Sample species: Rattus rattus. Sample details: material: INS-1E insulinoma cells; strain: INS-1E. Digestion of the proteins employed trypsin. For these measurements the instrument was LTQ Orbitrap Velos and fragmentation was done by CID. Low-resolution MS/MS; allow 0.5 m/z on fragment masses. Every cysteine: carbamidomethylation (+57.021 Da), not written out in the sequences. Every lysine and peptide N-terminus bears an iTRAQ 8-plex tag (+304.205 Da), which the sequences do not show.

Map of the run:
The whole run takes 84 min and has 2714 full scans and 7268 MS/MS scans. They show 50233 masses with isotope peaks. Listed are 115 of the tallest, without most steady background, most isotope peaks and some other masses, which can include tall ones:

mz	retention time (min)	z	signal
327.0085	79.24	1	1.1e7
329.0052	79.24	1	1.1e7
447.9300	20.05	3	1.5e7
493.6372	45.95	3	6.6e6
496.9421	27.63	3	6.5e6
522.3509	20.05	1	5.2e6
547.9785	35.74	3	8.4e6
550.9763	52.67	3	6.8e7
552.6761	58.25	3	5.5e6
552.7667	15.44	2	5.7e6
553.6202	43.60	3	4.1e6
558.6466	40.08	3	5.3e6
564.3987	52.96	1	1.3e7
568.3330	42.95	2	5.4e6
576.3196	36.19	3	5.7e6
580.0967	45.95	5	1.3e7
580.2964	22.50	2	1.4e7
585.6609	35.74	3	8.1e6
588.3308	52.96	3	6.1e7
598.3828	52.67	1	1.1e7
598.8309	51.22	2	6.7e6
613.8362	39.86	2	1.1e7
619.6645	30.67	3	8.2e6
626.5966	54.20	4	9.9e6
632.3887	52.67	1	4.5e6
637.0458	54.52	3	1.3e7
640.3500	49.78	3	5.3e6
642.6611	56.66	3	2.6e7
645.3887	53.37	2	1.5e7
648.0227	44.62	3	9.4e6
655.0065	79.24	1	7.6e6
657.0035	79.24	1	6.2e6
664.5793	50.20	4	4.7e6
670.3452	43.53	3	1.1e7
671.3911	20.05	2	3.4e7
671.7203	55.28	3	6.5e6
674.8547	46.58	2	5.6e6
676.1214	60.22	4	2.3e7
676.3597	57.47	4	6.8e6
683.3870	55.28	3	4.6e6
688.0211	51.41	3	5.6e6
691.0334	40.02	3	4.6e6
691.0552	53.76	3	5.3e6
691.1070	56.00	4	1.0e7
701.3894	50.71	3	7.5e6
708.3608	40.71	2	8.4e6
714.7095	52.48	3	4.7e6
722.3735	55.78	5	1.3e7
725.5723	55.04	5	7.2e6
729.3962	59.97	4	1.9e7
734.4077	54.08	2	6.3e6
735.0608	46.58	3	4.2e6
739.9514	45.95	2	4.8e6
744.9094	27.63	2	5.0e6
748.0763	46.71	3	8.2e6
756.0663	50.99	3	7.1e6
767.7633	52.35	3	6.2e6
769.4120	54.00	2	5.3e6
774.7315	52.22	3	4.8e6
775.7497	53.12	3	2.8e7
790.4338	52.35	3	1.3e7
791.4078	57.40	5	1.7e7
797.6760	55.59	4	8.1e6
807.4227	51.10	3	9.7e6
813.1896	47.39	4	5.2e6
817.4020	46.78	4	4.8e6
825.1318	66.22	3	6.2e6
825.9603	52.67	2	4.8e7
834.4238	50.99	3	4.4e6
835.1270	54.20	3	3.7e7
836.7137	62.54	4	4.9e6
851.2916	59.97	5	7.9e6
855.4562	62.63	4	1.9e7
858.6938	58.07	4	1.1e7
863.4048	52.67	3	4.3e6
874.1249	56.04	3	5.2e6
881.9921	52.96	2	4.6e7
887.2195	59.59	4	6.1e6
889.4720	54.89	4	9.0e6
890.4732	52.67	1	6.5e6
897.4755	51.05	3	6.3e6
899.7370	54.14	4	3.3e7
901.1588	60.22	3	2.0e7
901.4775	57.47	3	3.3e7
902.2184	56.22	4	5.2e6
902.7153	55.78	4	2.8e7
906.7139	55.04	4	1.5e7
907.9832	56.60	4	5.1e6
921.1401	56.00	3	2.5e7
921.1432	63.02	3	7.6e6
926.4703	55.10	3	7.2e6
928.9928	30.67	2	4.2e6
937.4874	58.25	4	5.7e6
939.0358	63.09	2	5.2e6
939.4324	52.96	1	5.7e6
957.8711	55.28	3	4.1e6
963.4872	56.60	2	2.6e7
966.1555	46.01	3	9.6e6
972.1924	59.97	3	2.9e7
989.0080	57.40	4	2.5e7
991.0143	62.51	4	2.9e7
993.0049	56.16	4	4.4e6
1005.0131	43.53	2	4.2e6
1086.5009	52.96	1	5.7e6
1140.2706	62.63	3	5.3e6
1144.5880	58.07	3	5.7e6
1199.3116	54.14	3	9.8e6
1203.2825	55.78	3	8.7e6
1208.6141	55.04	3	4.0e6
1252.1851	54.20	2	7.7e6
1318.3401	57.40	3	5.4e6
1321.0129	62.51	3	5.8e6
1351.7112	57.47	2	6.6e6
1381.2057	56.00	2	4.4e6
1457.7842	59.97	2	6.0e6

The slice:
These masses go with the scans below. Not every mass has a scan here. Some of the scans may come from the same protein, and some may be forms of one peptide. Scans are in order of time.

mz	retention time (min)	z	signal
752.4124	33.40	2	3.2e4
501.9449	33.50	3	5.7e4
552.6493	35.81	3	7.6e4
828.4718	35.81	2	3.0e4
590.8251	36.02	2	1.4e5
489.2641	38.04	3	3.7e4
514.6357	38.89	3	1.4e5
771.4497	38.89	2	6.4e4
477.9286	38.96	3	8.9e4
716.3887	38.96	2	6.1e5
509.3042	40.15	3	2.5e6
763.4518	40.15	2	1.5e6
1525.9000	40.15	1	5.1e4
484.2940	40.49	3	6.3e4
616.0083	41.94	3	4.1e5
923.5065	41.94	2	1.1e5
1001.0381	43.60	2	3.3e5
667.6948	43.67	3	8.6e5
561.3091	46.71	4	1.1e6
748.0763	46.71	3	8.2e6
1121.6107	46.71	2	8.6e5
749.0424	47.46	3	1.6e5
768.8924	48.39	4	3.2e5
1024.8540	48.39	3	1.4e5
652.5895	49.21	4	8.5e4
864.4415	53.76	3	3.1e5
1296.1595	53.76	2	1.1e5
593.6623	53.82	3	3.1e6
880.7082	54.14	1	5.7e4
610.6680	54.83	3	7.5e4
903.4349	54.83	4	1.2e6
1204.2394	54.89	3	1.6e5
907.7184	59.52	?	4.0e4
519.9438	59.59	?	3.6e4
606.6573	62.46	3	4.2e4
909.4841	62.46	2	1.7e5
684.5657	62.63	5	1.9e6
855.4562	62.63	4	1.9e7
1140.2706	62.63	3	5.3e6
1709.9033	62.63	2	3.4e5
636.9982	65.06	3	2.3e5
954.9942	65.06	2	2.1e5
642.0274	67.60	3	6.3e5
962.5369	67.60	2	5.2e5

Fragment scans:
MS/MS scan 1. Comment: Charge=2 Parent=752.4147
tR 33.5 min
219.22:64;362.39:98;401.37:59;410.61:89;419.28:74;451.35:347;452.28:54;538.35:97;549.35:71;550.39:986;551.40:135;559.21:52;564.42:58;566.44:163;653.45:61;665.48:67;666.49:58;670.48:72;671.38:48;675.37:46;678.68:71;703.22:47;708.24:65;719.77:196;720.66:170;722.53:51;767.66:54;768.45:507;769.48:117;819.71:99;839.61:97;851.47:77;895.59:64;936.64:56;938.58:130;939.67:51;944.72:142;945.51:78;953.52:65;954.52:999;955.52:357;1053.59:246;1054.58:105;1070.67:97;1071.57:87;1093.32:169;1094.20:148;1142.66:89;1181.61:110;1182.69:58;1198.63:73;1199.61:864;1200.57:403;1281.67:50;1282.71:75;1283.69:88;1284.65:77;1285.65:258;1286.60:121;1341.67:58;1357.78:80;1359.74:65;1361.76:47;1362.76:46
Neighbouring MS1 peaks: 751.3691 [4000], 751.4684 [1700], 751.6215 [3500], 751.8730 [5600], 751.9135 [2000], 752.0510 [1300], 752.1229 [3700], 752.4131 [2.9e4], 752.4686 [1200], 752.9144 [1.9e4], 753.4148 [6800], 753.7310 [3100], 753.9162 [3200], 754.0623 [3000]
Shortlist:
  GGFSDADVK - 99%
Peak labels: 451.35 -> y1; 550.39 -> y2; 665.48 -> y3; 851.47 -> y5; 938.58 -> y6; 1142.66 -> y8; 362.39 -> b1; 419.28 -> b2; 566.44 -> b3; 653.45 -> b4; 768.45 -> b5; 839.61 -> b6; 954.52 -> b7; 1053.59 -> b8; 401.37 -> b2-18; 549.35 -> b3-17; 936.64 -> b7-18; 538.35 -> a3; 452.28 -> y1 M+1; 551.40 -> y2 M+1; 769.48 -> b5 M+1; 939.67 -> y6 M+1; 955.52 -> b7 M+1; 1054.58 -> b8 M+1

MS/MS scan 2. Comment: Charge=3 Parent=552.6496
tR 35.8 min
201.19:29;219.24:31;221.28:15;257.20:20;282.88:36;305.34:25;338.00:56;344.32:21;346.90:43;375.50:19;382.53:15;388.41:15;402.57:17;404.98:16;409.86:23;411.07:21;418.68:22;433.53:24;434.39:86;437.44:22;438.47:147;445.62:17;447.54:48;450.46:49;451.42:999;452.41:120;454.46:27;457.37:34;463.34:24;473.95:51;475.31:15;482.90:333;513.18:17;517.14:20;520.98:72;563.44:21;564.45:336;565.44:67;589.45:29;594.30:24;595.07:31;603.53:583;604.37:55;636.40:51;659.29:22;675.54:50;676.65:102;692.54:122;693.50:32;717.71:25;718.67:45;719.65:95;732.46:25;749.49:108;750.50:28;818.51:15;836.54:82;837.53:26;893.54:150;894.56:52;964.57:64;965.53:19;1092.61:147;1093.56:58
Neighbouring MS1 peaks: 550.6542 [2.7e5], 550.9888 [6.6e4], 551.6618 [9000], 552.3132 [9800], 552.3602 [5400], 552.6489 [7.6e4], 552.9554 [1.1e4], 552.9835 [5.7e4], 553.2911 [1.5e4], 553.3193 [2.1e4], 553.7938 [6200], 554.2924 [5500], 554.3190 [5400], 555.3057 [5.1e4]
Shortlist:
  ESDLSGAQIK - 99%
Peak labels: 451.42 -> y1; 564.45 -> y2; 282.88 -> y2^2; 692.54 -> y3; 346.90 -> y3^2; 454.46 -> y6^2; 636.40 -> b3; 749.49 -> b4; 836.54 -> b5; 893.54 -> b6; 964.57 -> b7; 482.90 -> b7^2; 1092.61 -> b8; 603.53 -> b9^2; 675.54 -> y3-17; 438.47 -> b6-18^2; 434.39 -> b1 or y1-17; 452.41 -> y1 M+1; 565.44 -> y2 M+1; 693.50 -> y3 M+1; 750.50 -> b4 M+1; 837.53 -> b5 M+1; 894.56 -> b6 M+1; 965.53 -> b7 M+1; 1093.56 -> b8 M+1

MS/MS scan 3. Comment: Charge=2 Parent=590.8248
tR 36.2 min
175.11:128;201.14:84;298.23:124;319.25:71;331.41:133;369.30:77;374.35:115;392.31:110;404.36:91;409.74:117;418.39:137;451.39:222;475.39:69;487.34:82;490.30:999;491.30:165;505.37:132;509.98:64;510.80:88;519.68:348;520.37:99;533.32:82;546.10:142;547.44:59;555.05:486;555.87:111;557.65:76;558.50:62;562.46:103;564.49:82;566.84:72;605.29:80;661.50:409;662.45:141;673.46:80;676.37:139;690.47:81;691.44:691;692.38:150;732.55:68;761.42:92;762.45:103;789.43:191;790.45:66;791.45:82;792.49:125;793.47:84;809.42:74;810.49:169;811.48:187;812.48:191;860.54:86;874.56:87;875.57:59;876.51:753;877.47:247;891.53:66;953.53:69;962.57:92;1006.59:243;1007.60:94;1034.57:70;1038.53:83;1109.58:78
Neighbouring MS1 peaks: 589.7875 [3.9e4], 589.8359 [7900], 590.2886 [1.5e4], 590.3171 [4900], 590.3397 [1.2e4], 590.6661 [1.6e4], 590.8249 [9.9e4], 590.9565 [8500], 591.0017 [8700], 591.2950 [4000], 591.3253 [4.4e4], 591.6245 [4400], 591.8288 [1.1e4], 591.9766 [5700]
Shortlist:
  SLADSLDR - 99%
Peak labels: 175.11 -> y1; 490.30 -> y4; 605.29 -> y5; 676.37 -> y6; 789.43 -> y7; 392.31 -> b1; 505.37 -> b2; 691.44 -> b4; 891.53 -> b6; 1006.59 -> b7; 487.34 -> b2-18; 673.46 -> b4-18; 491.30 -> y4 M+1; 692.38 -> b4 M+1; 790.45 -> y7 M+1; 1007.60 -> b7 M+1

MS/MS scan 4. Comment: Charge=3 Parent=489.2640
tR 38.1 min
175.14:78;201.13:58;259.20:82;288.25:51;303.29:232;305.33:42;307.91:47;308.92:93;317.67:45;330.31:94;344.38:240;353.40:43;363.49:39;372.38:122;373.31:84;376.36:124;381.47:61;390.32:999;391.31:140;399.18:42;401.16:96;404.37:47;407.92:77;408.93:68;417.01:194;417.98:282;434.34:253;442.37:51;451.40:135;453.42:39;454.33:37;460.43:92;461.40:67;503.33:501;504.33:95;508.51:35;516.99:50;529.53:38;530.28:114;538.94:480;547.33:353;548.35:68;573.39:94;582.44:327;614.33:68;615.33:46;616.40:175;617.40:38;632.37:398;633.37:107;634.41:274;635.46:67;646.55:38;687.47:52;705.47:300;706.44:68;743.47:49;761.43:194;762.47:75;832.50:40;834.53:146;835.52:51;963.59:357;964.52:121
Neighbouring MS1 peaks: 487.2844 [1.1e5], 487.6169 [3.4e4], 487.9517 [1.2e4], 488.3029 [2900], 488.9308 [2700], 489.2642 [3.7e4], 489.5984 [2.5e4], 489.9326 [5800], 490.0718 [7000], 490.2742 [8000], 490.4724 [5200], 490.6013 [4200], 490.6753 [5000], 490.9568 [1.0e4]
Shortlist:
  ELSAEELSQR - 99%
Peak labels: 175.14 -> y1; 303.29 -> y2; 390.32 -> y3; 503.33 -> y4; 632.37 -> y5; 761.43 -> y6; 381.47 -> y6^2; 832.50 -> y7; 417.01 -> y7^2; 460.43 -> y8^2; 516.99 -> y9^2; 434.34 -> b1; 547.33 -> b2; 634.41 -> b3; 705.47 -> b4; 834.53 -> b5; 417.98 -> b5^2; 963.59 -> b6; 538.94 -> b7^2; 582.44 -> b8^2; 646.55 -> b9^2; 743.47 -> y6-18; 451.40 -> y8-18^2; 616.40 -> b3-18; 687.47 -> b4-18; 573.39 -> b8-18^2; 372.38 -> y6-18^2 or y3-18; 391.31 -> y3 M+1; 504.33 -> y4 M+1; 548.35 -> b2 M+1; 617.40 -> b3-18 M+1; 633.37 -> y5 M+1; 635.46 -> b3 M+1; 706.44 -> b4 M+1; 762.47 -> y6 M+1; 835.52 -> b5 M+1; 964.52 -> b6 M+1

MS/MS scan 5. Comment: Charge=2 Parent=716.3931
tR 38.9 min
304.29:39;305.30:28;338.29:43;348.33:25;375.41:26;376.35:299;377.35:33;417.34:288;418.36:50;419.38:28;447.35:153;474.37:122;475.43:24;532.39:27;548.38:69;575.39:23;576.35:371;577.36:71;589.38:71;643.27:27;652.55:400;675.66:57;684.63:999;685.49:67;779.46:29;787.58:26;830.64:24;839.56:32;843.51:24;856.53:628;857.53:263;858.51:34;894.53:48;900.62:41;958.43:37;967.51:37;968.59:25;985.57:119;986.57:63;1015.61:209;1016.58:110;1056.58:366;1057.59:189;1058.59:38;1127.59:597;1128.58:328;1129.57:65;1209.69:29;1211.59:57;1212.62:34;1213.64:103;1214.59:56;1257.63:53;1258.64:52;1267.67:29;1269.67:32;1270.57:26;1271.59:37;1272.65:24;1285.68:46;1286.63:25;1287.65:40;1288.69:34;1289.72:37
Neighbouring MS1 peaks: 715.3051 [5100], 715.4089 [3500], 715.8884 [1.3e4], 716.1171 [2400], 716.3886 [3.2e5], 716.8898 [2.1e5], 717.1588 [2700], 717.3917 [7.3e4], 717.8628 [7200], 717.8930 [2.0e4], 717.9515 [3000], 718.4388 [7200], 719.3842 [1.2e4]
Shortlist:
  AAEPNLDLER - 90%
Peak labels: 304.29 -> y2; 417.34 -> y3; 532.39 -> y4; 856.53 -> y7; 985.57 -> y8; 1056.58 -> y9; 376.35 -> b1; 447.35 -> b2; 576.35 -> b3; 787.58 -> b5; 900.62 -> b6; 1015.61 -> b7; 1257.63 -> b9; 839.56 -> y7-17; 967.51 -> y8-18; 348.33 -> a1; 548.38 -> a3; 377.35 -> b1 M+1; 418.36 -> y3 M+1; 577.36 -> b3 M+1; 857.53 -> y7 M+1; 986.57 -> y8 M+1; 1016.58 -> b7 M+1; 1057.59 -> y9 M+1; 1258.64 -> b9 M+1

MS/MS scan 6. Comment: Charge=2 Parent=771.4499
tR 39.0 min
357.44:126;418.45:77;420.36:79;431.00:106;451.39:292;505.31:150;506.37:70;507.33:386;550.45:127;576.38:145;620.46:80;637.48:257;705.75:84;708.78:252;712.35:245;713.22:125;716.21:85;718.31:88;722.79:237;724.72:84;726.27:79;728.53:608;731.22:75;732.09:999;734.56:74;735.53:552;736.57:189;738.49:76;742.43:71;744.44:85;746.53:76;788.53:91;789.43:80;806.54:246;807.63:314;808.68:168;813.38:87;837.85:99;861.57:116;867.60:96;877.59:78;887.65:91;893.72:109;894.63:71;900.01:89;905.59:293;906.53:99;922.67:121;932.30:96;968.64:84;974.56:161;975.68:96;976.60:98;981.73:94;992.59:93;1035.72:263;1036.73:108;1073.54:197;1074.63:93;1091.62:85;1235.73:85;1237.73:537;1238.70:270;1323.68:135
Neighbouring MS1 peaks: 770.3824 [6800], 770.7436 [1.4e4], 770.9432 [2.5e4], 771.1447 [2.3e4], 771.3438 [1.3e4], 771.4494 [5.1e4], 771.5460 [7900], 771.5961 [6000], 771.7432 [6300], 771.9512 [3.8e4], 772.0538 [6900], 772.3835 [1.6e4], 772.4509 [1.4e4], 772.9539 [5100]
Shortlist:
  SDLDAVSVK - 99%
Peak labels: 451.39 -> y1; 550.45 -> y2; 637.48 -> y3; 736.57 -> y4; 807.63 -> y5; 922.67 -> y6; 1035.72 -> y7; 507.33 -> b2; 620.46 -> b3; 735.53 -> b4; 806.54 -> b5; 905.59 -> b6; 992.59 -> b7; 1091.62 -> b8; 788.53 -> b5-18; 887.65 -> b6-18; 974.56 -> b7-18; 877.59 -> a6; 808.68 -> y5 M+1; 906.53 -> b6 M+1; 975.68 -> b7-18 M+1; 1036.73 -> y7 M+1

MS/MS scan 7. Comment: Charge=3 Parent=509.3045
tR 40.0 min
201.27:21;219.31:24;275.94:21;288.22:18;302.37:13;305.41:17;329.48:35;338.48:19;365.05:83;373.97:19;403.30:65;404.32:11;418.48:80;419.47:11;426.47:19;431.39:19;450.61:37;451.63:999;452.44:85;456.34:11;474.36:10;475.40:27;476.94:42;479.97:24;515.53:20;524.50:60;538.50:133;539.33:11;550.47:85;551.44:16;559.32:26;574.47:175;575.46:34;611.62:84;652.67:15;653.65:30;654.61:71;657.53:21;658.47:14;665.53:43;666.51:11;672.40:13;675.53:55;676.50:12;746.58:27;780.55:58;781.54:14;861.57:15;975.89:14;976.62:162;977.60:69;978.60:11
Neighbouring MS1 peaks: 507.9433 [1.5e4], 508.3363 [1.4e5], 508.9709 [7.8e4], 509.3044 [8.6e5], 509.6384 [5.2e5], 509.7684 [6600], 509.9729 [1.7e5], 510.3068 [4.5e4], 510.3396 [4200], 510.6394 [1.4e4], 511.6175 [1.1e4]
Shortlist:
  LGVTADDVK - 99%
Peak labels: 451.63 -> y1; 550.47 -> y2; 275.94 -> y2^2; 665.53 -> y3; 780.55 -> y4; 476.94 -> y6^2; 418.48 -> b1; 475.40 -> b2; 574.47 -> b3; 675.53 -> b4; 746.58 -> b5; 861.57 -> b6; 976.62 -> b7; 538.50 -> b8^2; 657.53 -> b4-18; 329.48 -> b4-18^2; 365.05 -> b5-18^2; 479.97 -> b7-18^2; 419.47 -> b1 M+1; 452.44 -> y1 M+1; 551.44 -> y2 M+1; 575.46 -> b3 M+1; 666.51 -> y3 M+1; 676.50 -> b4 M+1; 781.54 -> y4 M+1; 977.60 -> b7 M+1

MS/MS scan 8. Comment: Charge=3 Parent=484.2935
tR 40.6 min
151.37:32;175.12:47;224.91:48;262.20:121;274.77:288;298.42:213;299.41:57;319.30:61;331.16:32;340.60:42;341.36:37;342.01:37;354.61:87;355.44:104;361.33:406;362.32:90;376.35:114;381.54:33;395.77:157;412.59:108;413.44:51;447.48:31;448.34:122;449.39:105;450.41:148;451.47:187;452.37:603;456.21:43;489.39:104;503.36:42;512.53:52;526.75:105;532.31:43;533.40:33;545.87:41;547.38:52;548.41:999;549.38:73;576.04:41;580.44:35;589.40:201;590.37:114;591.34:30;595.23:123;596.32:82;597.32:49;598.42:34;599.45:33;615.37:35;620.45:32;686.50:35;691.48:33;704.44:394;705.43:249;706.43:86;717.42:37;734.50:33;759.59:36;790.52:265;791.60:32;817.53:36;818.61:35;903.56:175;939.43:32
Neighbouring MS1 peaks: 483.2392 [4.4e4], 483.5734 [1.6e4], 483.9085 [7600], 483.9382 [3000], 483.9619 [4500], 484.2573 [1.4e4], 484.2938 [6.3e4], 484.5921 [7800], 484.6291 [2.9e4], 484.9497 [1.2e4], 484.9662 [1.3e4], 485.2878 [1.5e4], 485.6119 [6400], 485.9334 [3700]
Shortlist:
  LENELPK - 80%
  LELQDPK - 10%
More than one sequence is compatible with the scan.
Peak labels for the leading candidate: 451.47 -> y1; 548.41 -> y2; 274.77 -> y2^2; 547.38 -> b2; 903.56 -> b5; 452.37 -> b5^2; 395.77 -> y4^2 or b4^2; 790.52 -> y4 or b4; 549.38 -> y2 M+1

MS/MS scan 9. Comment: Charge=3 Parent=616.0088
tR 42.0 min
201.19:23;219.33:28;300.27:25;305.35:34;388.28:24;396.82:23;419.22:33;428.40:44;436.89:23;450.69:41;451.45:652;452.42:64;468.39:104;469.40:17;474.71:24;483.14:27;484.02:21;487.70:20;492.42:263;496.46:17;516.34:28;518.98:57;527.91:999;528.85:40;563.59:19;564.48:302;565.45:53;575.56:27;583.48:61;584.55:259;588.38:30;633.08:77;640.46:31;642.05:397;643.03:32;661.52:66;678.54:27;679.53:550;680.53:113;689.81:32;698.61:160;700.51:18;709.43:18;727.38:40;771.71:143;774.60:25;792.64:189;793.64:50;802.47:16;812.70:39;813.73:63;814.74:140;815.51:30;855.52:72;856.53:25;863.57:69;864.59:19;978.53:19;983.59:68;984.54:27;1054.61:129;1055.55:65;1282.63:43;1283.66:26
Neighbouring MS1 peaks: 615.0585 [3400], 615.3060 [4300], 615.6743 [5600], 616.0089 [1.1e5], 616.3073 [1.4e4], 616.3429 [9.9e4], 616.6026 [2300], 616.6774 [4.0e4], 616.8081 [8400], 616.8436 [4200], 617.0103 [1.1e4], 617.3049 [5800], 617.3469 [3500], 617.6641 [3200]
Shortlist:
  YDGSQQALDLK - 99%
Peak labels: 451.45 -> y1; 564.48 -> y2; 679.53 -> y3; 792.64 -> y4; 396.82 -> y4^2; 863.57 -> y5; 468.39 -> b1; 583.48 -> b2; 640.46 -> b3; 727.38 -> b4; 855.52 -> b5; 428.40 -> b5^2; 983.59 -> b6; 492.42 -> b6^2; 1054.61 -> b7; 527.91 -> b7^2; 584.55 -> b8^2; 1282.63 -> b9; 642.05 -> b9^2; 698.61 -> b10^2; 661.52 -> y3-18; 774.60 -> y4-18; 518.98 -> b7-18^2; 452.42 -> y1 M+1; 469.40 -> b1 M+1; 680.53 -> y3 M+1; 793.64 -> y4 M+1; 856.53 -> b5 M+1; 864.59 -> y5 M+1; 984.54 -> b6 M+1; 1055.55 -> b7 M+1; 1283.66 -> b9 M+1

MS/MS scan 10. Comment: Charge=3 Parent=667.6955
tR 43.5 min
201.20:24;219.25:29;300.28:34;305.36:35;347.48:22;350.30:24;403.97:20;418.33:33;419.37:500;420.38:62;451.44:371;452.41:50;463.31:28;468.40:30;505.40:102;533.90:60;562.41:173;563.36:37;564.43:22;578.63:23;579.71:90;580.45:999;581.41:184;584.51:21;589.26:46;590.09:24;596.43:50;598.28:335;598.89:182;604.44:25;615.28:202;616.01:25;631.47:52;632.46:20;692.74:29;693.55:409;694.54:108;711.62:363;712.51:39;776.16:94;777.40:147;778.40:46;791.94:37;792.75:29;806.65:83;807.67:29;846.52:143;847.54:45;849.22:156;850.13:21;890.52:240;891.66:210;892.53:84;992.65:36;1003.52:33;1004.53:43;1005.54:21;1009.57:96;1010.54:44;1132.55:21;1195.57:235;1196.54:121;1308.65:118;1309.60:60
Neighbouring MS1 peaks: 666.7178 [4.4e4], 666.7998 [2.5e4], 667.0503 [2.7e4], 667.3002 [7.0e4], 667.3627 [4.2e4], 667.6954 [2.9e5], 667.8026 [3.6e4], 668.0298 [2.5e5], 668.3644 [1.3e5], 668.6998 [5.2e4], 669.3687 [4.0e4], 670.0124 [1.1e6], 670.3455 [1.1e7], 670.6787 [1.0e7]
Shortlist:
  NPDSQYGELIEK - 99%
Peak labels: 451.44 -> y1; 580.45 -> y2; 693.55 -> y3; 347.48 -> y3^2; 806.65 -> y4; 468.40 -> y5^2; 992.65 -> y6; 578.63 -> y7^2; 791.94 -> y11^2; 419.37 -> b1; 631.47 -> b3; 846.52 -> b5; 1009.57 -> b6; 505.40 -> b6^2; 533.90 -> b7^2; 1195.57 -> b8; 598.28 -> b8^2; 1308.65 -> b9; 711.62 -> b10^2; 776.16 -> b11^2; 562.41 -> y2-18; 420.38 -> b1 M+1; 452.41 -> y1 M+1; 563.36 -> y2-18 M+1; 581.41 -> y2 M+1; 632.46 -> b3 M+1; 694.54 -> y3 M+1; 807.67 -> y4 M+1; 847.54 -> b5 M+1; 1010.54 -> b6 M+1; 1196.54 -> b8 M+1; 1309.60 -> b9 M+1

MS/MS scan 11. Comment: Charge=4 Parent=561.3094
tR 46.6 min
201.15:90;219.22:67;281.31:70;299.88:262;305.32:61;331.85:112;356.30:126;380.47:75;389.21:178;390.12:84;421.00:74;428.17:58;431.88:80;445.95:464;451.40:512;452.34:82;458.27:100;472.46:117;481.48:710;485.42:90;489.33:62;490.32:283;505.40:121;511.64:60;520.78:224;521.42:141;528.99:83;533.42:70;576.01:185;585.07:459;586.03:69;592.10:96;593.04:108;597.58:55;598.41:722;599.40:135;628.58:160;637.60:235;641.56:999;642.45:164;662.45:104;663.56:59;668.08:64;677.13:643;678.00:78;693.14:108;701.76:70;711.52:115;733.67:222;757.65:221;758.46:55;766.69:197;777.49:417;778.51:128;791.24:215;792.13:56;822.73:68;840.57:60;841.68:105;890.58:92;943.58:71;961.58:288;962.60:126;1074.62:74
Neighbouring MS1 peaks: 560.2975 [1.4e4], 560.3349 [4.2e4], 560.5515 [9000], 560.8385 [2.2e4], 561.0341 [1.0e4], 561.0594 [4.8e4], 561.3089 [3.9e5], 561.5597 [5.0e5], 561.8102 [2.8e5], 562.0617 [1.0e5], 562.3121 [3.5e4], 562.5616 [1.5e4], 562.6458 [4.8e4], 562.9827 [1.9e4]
Shortlist:
  GQATDIAIQAEEIM[Oxidation]K - 99%
Peak labels: 451.40 -> y1; 598.41 -> y2; 299.88 -> y2^2; 711.52 -> y3; 356.30 -> y3^2; 840.57 -> y4; 421.00 -> y4^2; 485.42 -> y5^2; 520.78 -> y6^2; 585.07 -> y7^2; 641.56 -> y8^2; 677.13 -> y9^2; 733.67 -> y10^2; 791.24 -> y11^2; 841.68 -> y12^2; 490.32 -> b2; 662.45 -> b4; 331.85 -> b4^2; 777.49 -> b5; 890.58 -> b6; 445.95 -> b6^2; 961.58 -> b7; 481.48 -> b7^2; 1074.62 -> b8; 637.60 -> b10^2; 766.69 -> b12^2; 576.01 -> y7-18^2; 668.08 -> y9-18^2; 943.58 -> b7-18; 528.99 -> b8-18^2; 593.04 -> b9-18^2; 628.58 -> b10-18^2; 693.14 -> b11-18^2; 757.65 -> b12-18^2; 533.42 -> a3; 472.46 -> b7-18^2 or b2-18; 452.34 -> y1 M+1; 599.40 -> y2 M+1; 663.56 -> b4 M+1; 778.51 -> b5 M+1; 962.60 -> b7 M+1

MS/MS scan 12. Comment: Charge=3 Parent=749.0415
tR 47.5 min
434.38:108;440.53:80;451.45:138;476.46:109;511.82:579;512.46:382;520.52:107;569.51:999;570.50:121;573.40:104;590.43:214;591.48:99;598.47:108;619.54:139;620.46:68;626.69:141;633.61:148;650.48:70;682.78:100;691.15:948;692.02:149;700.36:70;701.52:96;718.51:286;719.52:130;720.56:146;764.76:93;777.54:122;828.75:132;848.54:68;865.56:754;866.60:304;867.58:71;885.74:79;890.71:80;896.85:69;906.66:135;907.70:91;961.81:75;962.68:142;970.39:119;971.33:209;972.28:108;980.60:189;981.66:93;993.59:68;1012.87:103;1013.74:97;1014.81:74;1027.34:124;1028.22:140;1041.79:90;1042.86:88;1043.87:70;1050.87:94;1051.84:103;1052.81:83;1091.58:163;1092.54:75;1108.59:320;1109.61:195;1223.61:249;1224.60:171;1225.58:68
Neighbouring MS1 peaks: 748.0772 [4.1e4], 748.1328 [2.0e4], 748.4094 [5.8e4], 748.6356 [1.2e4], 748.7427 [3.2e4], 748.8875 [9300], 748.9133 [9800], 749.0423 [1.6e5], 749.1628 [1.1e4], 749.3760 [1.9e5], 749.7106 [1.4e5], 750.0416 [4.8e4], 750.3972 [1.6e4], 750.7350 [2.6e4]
Shortlist:
  ERFGIDDQDFQNSLTR - 99%
Peak labels: 476.46 -> y4; 718.51 -> y6; 865.56 -> y7; 980.60 -> y8; 1108.59 -> y9; 1223.61 -> y10; 906.66 -> y15^2; 434.38 -> b1; 511.82 -> b6^2; 569.51 -> b7^2; 633.61 -> b8^2; 691.15 -> b9^2; 764.76 -> b10^2; 885.74 -> b12^2; 848.54 -> y7-17; 1091.58 -> y9-17; 777.54 -> b4-17; 573.40 -> b2-17 or y5-17; 590.43 -> y5 or b2; 828.75 -> y14^2 or b11^2; 866.60 -> y7 M+1; 981.66 -> y8 M+1; 1092.54 -> y9-17 M+1; 1109.61 -> y9 M+1; 1224.60 -> y10 M+1

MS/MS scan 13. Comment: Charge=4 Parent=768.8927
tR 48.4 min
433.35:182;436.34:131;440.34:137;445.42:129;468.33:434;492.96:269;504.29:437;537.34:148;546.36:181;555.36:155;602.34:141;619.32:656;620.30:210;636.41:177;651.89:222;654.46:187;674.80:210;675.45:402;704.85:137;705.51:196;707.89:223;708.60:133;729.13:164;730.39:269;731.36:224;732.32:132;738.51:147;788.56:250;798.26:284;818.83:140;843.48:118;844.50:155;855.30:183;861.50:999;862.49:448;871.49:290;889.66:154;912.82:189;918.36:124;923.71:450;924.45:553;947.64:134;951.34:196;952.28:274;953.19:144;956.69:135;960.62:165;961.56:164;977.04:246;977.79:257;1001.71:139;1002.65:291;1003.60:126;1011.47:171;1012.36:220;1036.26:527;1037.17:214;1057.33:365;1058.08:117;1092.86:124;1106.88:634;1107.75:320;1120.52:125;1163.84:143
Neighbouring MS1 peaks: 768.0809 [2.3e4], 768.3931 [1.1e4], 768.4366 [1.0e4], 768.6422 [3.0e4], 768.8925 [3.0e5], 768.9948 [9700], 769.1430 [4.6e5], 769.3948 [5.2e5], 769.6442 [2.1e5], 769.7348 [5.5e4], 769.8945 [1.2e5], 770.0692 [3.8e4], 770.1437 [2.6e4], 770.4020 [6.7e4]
Shortlist:
  QIEITICKNDECVLEDNSQR - 99%
Peak labels: 504.29 -> y4; 619.32 -> y5; 861.50 -> y7; 960.62 -> y8; 1120.52 -> y9; 1036.26 -> y14^2; 1092.86 -> y15^2; 433.35 -> b1; 546.36 -> b2; 675.45 -> b3; 788.56 -> b4; 889.66 -> b5; 1002.65 -> b6; 798.26 -> b8^2; 912.82 -> b10^2; 977.04 -> b11^2; 1057.33 -> b12^2; 1106.88 -> b13^2; 602.34 -> y5-17; 730.39 -> y6-18; 843.48 -> y7-18 or y18^3; 620.30 -> y5 M+1; 862.49 -> y7 M+1; 1003.60 -> b6 M+1

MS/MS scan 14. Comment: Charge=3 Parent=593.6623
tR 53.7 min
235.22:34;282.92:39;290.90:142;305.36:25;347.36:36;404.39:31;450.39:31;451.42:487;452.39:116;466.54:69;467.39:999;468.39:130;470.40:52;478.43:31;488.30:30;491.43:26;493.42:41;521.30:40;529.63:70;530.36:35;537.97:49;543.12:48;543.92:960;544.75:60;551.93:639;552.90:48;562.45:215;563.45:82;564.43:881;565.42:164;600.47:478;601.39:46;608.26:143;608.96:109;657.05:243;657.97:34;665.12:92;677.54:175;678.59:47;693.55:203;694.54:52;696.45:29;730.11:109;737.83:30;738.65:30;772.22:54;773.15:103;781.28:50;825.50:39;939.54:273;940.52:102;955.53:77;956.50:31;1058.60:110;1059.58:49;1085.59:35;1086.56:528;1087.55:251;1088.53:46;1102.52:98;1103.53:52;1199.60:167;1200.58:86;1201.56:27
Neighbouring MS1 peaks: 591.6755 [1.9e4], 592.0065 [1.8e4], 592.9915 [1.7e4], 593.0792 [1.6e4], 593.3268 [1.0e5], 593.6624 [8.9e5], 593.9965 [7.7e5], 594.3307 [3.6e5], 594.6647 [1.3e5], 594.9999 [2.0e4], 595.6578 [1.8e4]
Shortlist: no peptide assigned

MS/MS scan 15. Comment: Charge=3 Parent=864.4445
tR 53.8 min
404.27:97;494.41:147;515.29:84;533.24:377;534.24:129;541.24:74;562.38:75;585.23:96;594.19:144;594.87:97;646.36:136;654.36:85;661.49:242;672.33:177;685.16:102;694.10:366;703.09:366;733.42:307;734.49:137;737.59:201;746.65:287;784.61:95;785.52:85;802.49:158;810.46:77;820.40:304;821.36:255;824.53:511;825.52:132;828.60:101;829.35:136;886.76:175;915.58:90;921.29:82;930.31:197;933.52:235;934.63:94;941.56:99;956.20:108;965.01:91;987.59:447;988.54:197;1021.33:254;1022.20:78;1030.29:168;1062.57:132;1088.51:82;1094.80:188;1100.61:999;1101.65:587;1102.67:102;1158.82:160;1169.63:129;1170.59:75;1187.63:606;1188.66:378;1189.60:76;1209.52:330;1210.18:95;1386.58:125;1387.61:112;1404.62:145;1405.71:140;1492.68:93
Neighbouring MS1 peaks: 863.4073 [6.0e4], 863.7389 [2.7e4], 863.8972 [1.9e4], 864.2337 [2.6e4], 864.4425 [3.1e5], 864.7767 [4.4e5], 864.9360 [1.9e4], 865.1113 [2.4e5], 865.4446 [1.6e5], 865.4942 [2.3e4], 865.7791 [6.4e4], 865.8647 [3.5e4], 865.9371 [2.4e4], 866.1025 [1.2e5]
Shortlist:
  EGAVYYISPSGTELSSLEQTR - 99%
Peak labels: 404.27 -> y3; 533.24 -> y4; 646.36 -> y5; 733.42 -> y6; 820.40 -> y7; 933.52 -> y8; 1062.57 -> y9; 654.36 -> y12^2; 1404.62 -> y13; 703.09 -> y13^2; 746.65 -> y14^2; 562.38 -> b3; 661.49 -> b4; 824.53 -> b5; 987.59 -> b6; 1100.61 -> b7; 1187.63 -> b8; 886.76 -> b14^2; 930.31 -> b15^2; 1030.29 -> b17^2; 1094.80 -> b18^2; 1158.82 -> b19^2; 1209.52 -> b20^2; 515.29 -> y4-18; 915.58 -> y8-18; 694.10 -> y13-18^2; 1169.63 -> b8-18; 534.24 -> y4 M+1; 734.49 -> y6 M+1; 825.52 -> b5 M+1; 934.63 -> y8 M+1; 988.54 -> b6 M+1; 1101.65 -> b7 M+1; 1170.59 -> b8-18 M+1; 1188.66 -> b8 M+1; 1405.71 -> y13 M+1

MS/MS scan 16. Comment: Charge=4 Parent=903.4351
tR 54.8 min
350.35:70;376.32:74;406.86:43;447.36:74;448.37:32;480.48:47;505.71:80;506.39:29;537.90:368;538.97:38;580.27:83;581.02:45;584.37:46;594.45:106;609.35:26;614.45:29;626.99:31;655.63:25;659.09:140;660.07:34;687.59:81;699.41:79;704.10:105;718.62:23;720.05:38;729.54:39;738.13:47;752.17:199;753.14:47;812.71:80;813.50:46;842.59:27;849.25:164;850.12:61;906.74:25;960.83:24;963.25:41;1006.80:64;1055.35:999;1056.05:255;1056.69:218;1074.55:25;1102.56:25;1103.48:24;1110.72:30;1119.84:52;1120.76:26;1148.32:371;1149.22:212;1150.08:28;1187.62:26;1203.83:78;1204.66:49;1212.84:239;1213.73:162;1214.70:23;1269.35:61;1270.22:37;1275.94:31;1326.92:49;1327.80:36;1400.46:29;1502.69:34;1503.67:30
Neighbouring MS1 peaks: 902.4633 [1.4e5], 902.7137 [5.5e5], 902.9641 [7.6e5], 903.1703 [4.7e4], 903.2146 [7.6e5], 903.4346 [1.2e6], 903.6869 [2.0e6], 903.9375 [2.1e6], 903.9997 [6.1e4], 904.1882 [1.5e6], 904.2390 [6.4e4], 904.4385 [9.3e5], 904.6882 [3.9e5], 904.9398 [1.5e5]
Shortlist:
  AAHDLM[Oxidation]DIEGEPSLDCTPIRETTESIFSR - 99%
Peak labels: 609.35 -> y5; 718.62 -> y12^2; 849.25 -> y14^2; 906.74 -> y15^2; 963.25 -> y16^2; 1006.80 -> y17^2; 1055.35 -> y18^2; 704.10 -> y18^3; 1119.84 -> y19^2; 1148.32 -> y20^2; 1212.84 -> y21^2; 1269.35 -> y22^2; 1326.92 -> y23^2; 1400.46 -> y24^2; 376.32 -> b1; 447.36 -> b2; 584.37 -> b3; 699.41 -> b4; 350.35 -> b4^2; 812.71 -> b5; 406.86 -> b5^2; 480.48 -> b6^2; 1074.55 -> b7; 537.90 -> b7^2; 1187.62 -> b8; 594.45 -> b8^2; 659.09 -> b9^2; 687.59 -> b10^2; 1502.69 -> b11; 752.17 -> b11^2; 1056.69 -> b7-18; 1503.67 -> b11 M+1

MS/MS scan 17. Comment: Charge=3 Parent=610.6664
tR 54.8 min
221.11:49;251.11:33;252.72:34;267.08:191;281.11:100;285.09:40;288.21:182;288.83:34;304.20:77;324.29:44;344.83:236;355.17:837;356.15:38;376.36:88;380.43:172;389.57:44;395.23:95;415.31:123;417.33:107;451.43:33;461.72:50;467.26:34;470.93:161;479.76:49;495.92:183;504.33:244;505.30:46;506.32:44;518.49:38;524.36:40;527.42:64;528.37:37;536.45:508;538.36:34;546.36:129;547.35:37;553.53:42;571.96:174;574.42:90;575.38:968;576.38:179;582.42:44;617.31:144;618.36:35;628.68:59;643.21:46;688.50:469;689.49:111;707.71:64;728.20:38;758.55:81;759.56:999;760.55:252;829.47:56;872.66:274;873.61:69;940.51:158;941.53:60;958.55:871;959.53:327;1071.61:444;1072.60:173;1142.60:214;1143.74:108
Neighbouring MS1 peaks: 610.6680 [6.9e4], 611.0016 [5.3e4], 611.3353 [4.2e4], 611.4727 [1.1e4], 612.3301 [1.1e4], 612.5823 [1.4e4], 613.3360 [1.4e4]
Shortlist:
  AQALAIETE[Dehydrated]AELER - 55%
  AQALAIET[Dehydrated]EAELER - 30%
  something else - 15%
The doubt is over which residue is modified.
Peak labels for the leading candidate: 304.20 -> y2; 417.33 -> y3; 546.36 -> y4; 617.31 -> y5; 829.47 -> y7; 415.31 -> y7^2; 958.55 -> y8; 479.76 -> y8^2; 1071.61 -> y9; 536.45 -> y9^2; 1142.60 -> y10; 571.96 -> y10^2; 628.68 -> y11^2; 376.36 -> b1; 504.33 -> b2; 575.38 -> b3; 288.21 -> b3^2; 688.50 -> b4; 344.83 -> b4^2; 759.56 -> b5; 380.43 -> b5^2; 872.66 -> b6; 940.51 -> y8-18; 470.93 -> y8-18^2; 527.42 -> y9-18^2; 505.30 -> b2 M+1; 576.38 -> b3 M+1; 618.36 -> y5 M+1; 689.49 -> b4 M+1; 760.55 -> b5 M+1; 873.61 -> b6 M+1; 959.53 -> y8 M+1; 1072.60 -> y9 M+1; 1143.74 -> y10 M+1

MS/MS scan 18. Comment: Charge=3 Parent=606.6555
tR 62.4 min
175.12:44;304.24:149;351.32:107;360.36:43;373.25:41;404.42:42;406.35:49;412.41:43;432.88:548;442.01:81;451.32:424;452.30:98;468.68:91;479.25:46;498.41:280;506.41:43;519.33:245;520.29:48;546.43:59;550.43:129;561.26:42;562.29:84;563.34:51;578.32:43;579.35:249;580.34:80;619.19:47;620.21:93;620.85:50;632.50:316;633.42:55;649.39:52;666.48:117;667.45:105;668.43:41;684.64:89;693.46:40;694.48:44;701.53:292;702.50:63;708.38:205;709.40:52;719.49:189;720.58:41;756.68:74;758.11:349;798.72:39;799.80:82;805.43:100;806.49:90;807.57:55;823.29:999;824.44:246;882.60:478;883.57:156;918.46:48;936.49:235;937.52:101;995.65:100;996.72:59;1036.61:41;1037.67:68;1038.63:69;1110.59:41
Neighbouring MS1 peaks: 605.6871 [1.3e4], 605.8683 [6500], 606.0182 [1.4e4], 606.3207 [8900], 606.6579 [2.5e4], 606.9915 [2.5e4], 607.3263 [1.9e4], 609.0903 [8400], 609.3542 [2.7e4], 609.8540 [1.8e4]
Shortlist:
  TIISYIDEQFER - 99%
Peak labels: 175.12 -> y1; 304.24 -> y2; 451.32 -> y3; 579.35 -> y4; 708.38 -> y5; 823.29 -> y6; 412.41 -> y6^2; 936.49 -> y7; 468.68 -> y7^2; 550.43 -> y8^2; 406.35 -> b1; 519.33 -> b2; 632.50 -> b3; 719.49 -> b4; 882.60 -> b5; 442.01 -> b5^2; 995.65 -> b6; 498.41 -> b6^2; 1110.59 -> b7; 620.21 -> b8^2; 684.64 -> b9^2; 758.11 -> b10^2; 561.26 -> y4-18; 562.29 -> y4-17; 805.43 -> y6-18; 918.46 -> y7-18; 701.53 -> b4-18; 452.30 -> y3 M+1; 520.29 -> b2 M+1; 580.34 -> y4 M+1; 633.42 -> b3 M+1; 702.50 -> b4-18 M+1; 709.40 -> y5 M+1; 720.58 -> b4 M+1; 824.44 -> y6 M+1; 883.57 -> b5 M+1; 937.52 -> y7 M+1; 996.72 -> b6 M+1

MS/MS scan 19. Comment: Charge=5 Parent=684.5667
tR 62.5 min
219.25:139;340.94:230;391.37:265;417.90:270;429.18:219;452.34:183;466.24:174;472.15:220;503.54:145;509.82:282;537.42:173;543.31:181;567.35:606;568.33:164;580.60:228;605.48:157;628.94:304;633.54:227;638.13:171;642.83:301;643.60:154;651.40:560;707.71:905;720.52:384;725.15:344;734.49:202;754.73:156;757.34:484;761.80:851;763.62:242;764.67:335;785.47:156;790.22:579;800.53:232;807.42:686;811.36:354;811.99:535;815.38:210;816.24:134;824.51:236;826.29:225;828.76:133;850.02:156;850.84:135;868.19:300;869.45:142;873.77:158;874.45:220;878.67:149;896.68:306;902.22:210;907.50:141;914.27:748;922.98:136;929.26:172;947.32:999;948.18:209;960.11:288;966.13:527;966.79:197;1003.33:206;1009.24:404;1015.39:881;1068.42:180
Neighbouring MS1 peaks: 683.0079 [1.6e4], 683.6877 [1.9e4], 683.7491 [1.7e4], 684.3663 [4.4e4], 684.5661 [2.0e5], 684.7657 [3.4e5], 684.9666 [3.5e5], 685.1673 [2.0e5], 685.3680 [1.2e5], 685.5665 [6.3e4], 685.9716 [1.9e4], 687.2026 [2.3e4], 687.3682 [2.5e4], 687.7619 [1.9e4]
Shortlist:
  M[Oxidation]DLTAKELTEEKETAFEFLSSA - 99%
Peak labels: 800.53 -> y7; 896.68 -> y13^2; 947.32 -> y14^2; 1068.42 -> y16^2; 452.34 -> b1; 567.35 -> b2; 642.83 -> b6^2; 707.71 -> b7^2; 966.13 -> b17^3; 568.33 -> b2 M+1

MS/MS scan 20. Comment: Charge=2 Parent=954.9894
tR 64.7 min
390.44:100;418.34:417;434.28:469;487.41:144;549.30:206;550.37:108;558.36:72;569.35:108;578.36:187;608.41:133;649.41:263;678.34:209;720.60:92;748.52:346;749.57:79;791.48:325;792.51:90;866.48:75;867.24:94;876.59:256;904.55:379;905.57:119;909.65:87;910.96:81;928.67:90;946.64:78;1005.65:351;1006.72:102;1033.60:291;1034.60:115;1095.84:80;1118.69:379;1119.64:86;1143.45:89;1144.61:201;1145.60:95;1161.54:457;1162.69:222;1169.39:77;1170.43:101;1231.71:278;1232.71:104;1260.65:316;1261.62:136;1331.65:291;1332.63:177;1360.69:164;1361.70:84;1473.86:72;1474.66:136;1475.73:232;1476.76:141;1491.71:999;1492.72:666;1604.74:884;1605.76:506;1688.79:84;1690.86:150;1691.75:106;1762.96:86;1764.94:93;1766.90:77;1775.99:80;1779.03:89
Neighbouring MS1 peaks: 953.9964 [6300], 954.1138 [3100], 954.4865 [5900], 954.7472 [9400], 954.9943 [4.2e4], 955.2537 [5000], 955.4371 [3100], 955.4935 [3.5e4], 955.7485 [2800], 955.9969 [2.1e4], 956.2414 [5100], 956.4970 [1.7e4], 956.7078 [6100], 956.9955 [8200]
Shortlist:
  ICAVQEIIEDCVR - 99%
Peak labels: 434.28 -> y3; 549.30 -> y4; 678.34 -> y5; 791.48 -> y6; 904.55 -> y7; 1033.60 -> y8; 1161.54 -> y9; 1260.65 -> y10; 1331.65 -> y11; 1491.71 -> y12; 418.34 -> b1; 578.36 -> b2; 649.41 -> b3; 748.52 -> b4; 876.59 -> b5; 1005.65 -> b6; 1118.69 -> b7; 1231.71 -> b8; 1360.69 -> b9; 1475.73 -> b10; 1144.61 -> y9-17; 1473.86 -> y12-18; 1474.66 -> y12-17; 390.44 -> a1; 749.57 -> b4 M+1; 792.51 -> y6 M+1; 905.57 -> y7 M+1; 1006.72 -> b6 M+1; 1034.60 -> y8 M+1; 1119.64 -> b7 M+1; 1145.60 -> y9-17 M+1; 1162.69 -> y9 M+1; 1232.71 -> b8 M+1; 1261.62 -> y10 M+1; 1332.63 -> y11 M+1; 1361.70 -> b9 M+1; 1476.76 -> b10 M+1; 1492.72 -> y12 M+1

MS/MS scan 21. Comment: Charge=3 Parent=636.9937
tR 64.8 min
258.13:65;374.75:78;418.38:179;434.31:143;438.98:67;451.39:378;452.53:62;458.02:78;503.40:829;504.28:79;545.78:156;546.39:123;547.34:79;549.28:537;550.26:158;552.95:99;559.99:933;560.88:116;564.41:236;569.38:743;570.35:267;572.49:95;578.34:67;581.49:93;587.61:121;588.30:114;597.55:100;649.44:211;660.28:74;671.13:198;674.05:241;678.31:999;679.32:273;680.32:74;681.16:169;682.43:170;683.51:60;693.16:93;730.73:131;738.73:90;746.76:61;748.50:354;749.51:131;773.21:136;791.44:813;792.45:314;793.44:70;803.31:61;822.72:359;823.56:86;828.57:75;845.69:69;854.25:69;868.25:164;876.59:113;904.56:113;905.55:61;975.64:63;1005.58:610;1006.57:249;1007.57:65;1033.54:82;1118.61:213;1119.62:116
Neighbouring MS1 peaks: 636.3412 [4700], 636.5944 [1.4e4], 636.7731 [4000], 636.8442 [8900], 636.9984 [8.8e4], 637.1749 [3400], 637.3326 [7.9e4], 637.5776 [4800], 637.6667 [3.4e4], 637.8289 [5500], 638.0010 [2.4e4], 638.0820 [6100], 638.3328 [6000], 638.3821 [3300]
The same neutral mass as scan 20, at another charge and at about the same time. The peaks in common include scan 20's b6, b7, y3, y4, y5, y6, y7 and y8.
Shortlist:
  ICAVQEIIEDCVR - 90%
Peak labels: 434.31 -> y3; 549.28 -> y4; 678.31 -> y5; 791.44 -> y6; 904.56 -> y7; 1033.54 -> y8; 581.49 -> y9^2; 418.38 -> b1; 578.34 -> b2; 649.44 -> b3; 748.50 -> b4; 374.75 -> b4^2; 876.59 -> b5; 1005.58 -> b6; 503.40 -> b6^2; 1118.61 -> b7; 559.99 -> b7^2; 681.16 -> b9^2; 738.73 -> b10^2; 868.25 -> b12^2; 660.28 -> y5-18; 572.49 -> y9-18^2; 550.26 -> y4 M+1; 679.32 -> y5 M+1; 749.51 -> b4 M+1; 792.45 -> y6 M+1; 905.55 -> y7 M+1; 1006.57 -> b6 M+1; 1119.62 -> b7 M+1

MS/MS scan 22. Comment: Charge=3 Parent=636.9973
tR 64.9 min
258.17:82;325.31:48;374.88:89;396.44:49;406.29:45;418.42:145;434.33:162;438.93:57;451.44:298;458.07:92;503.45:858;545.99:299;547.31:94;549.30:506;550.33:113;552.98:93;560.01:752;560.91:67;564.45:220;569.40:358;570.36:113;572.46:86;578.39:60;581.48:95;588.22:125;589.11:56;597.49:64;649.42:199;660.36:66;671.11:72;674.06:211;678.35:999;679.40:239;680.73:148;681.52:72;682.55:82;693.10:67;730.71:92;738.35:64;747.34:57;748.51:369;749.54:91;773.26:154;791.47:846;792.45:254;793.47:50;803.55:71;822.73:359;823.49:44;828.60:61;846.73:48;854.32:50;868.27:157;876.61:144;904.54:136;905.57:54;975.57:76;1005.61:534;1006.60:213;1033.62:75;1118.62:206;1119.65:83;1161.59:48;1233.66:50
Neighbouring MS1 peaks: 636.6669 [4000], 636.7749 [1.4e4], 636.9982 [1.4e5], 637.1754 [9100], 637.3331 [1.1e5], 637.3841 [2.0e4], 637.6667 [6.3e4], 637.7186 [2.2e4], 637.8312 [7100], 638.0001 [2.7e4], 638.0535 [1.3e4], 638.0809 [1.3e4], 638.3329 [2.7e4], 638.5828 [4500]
Same neutral mass as scan 20, in a different charge state and at about the same time. Recurring here: that scan's b7, y3, y4, y5, y6, y7, y8 and y9.
Shortlist:
  ICAVQEIIEDCVR - 99%
Peak labels: 434.33 -> y3; 549.30 -> y4; 678.35 -> y5; 791.47 -> y6; 396.44 -> y6^2; 904.54 -> y7; 1033.62 -> y8; 1161.59 -> y9; 581.48 -> y9^2; 418.42 -> b1; 578.39 -> b2; 649.42 -> b3; 748.51 -> b4; 374.88 -> b4^2; 876.61 -> b5; 1005.61 -> b6; 503.45 -> b6^2; 1118.62 -> b7; 560.01 -> b7^2; 868.27 -> b12^2; 660.36 -> y5-18; 572.46 -> y9-18^2; 550.33 -> y4 M+1; 679.40 -> y5 M+1; 749.54 -> b4 M+1; 792.45 -> y6 M+1; 905.57 -> y7 M+1; 1006.60 -> b6 M+1; 1119.65 -> b7 M+1

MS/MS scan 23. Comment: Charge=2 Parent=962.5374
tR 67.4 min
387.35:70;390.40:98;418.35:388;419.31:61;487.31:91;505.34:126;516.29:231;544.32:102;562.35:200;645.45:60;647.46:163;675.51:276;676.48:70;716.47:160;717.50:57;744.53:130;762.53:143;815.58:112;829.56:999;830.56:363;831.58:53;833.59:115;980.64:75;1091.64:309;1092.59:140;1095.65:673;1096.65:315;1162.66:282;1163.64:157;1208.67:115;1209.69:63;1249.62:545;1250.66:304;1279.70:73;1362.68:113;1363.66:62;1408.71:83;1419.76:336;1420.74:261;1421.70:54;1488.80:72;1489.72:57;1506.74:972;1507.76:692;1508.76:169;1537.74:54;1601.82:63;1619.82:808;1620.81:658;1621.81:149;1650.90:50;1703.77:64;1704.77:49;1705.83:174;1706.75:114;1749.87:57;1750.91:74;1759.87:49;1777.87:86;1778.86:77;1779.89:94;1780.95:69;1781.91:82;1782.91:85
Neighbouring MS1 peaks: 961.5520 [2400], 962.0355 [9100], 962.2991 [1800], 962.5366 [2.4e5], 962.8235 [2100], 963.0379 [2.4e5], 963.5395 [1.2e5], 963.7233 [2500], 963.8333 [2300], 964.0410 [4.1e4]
Shortlist:
  LSGLSAFDIAEELVR - 99%
Peak labels: 387.35 -> y3; 516.29 -> y4; 645.45 -> y5; 716.47 -> y6; 829.56 -> y7; 1091.64 -> y9; 1162.66 -> y10; 1249.62 -> y11; 1362.68 -> y12; 1419.76 -> y13; 1506.74 -> y14; 418.35 -> b1; 505.34 -> b2; 562.35 -> b3; 675.51 -> b4; 762.53 -> b5; 833.59 -> b6; 980.64 -> b7; 1095.65 -> b8; 1208.67 -> b9; 1279.70 -> b10; 1408.71 -> b11; 1537.74 -> b12; 1650.90 -> b13; 1749.87 -> b14; 1488.80 -> y14-18; 487.31 -> b2-18; 544.32 -> b3-18; 744.53 -> b5-18; 815.58 -> b6-18; 390.40 -> a1; 647.46 -> a4; 419.31 -> b1 M+1; 676.48 -> b4 M+1; 717.50 -> y6 M+1; 830.56 -> y7 M+1; 1092.59 -> y9 M+1; 1096.65 -> b8 M+1; 1163.64 -> y10 M+1; 1209.69 -> b9 M+1; 1250.66 -> y11 M+1; 1363.66 -> y12 M+1; 1420.74 -> y13 M+1; 1507.76 -> y14 M+1; 1750.91 -> b14 M+1

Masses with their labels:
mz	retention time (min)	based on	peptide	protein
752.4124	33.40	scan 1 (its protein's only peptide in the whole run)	GGFSDADVK	Thrap3 (rests on one peptide)
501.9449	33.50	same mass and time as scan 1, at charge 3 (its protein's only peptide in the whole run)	GGFSDADVK	Thrap3 (rests on one peptide)
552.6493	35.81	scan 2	ESDLSGAQIK	Lmnb1
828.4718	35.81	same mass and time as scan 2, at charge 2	ESDLSGAQIK	Lmnb1
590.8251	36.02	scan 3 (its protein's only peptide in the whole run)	SLADSLDR	Dis3 (rests on one peptide)
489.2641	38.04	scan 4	ELSAEELSQR	Eukaryotic translation initiation factor 4 gamma, 3 (Predicted), isoform CRA_b (A6ITF6)
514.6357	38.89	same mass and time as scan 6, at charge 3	SDLDAVSVK	Macf1
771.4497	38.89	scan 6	SDLDAVSVK	Macf1
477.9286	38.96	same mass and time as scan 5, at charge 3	AAEPNLDLER	Macf1
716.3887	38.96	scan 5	AAEPNLDLER	Macf1
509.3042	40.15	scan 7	LGVTADDVK	Mdh1
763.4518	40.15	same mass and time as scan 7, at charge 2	LGVTADDVK	Mdh1
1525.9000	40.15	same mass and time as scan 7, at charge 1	LGVTADDVK	Mdh1
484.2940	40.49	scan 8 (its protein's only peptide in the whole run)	LENELPK (uncertain)	Zbtb33, if the peptide is right (rests on one peptide)
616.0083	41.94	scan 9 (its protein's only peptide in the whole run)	YDGSQQALDLK	Nxf1 (rests on one peptide)
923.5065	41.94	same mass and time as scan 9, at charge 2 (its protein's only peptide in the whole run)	YDGSQQALDLK	Nxf1 (rests on one peptide)
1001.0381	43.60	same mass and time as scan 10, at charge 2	NPDSQYGELIEK	Cmpk1
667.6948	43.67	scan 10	NPDSQYGELIEK	Cmpk1
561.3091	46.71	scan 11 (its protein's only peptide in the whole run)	GQATDIAIQAEEIM[Oxidation]K	Clpp (rests on one peptide)
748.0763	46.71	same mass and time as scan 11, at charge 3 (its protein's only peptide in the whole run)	GQATDIAIQAEEIM[Oxidation]K	Clpp (rests on one peptide)
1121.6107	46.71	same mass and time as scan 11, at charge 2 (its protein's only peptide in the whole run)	GQATDIAIQAEEIM[Oxidation]K	Clpp (rests on one peptide)
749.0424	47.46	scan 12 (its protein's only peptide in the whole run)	ERFGIDDQDFQNSLTR	Pip4k2a (rests on one peptide)
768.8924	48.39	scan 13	QIEITICKNDECVLEDNSQR	Macf1
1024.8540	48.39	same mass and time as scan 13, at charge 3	QIEITICKNDECVLEDNSQR	Macf1
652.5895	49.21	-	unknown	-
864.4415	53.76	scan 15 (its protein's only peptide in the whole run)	EGAVYYISPSGTELSSLEQTR	Mbd6 (rests on one peptide)
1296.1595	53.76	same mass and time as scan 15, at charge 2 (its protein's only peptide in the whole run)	EGAVYYISPSGTELSSLEQTR	Mbd6 (rests on one peptide)
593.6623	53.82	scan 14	unknown	-
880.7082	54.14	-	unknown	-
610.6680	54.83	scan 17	AQALAIETE[Dehydrated]AELER (site uncertain)	Mvp
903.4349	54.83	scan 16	AAHDLM[Oxidation]DIEGEPSLDCTPIRETTESIFSR	Macf1
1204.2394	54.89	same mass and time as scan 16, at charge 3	AAHDLM[Oxidation]DIEGEPSLDCTPIRETTESIFSR	Macf1
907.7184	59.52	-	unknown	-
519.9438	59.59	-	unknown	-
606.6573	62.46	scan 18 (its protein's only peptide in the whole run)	TIISYIDEQFER	Septin2 (rests on one peptide)
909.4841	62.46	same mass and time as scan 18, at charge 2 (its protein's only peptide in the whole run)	TIISYIDEQFER	Septin2 (rests on one peptide)
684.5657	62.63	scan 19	M[Oxidation]DLTAKELTEEKETAFEFLSSA	Mdh1
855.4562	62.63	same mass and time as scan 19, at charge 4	M[Oxidation]DLTAKELTEEKETAFEFLSSA	Mdh1
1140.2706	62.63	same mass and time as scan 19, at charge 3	M[Oxidation]DLTAKELTEEKETAFEFLSSA	Mdh1
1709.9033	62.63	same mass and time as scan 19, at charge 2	M[Oxidation]DLTAKELTEEKETAFEFLSSA	Mdh1
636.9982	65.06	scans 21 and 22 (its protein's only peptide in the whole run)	ICAVQEIIEDCVR	Bag5 (rests on one peptide)
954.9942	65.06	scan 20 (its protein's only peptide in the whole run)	ICAVQEIIEDCVR	Bag5 (rests on one peptide)
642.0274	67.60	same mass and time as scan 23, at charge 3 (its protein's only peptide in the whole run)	LSGLSAFDIAEELVR	Mbd3 (rests on one peptide)
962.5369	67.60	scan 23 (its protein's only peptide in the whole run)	LSGLSAFDIAEELVR	Mbd3 (rests on one peptide)

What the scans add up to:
- Scans 5, 6, 13 and 16: 4 peptides of Microtubule-actin cross-linking factor 1 (Macf1, D3ZHV2, Rattus norvegicus). These scans cover residues 881-900, 1106-1114, 1235-1244 and 1997-2025 of its 5430 residues.
- Scans 7 and 19: 2 peptides of Malate dehydrogenase, cytoplasmic (Mdh1, O88989, Rattus norvegicus). These scans cover residues 171-179 and 313-334 of its 334 residues.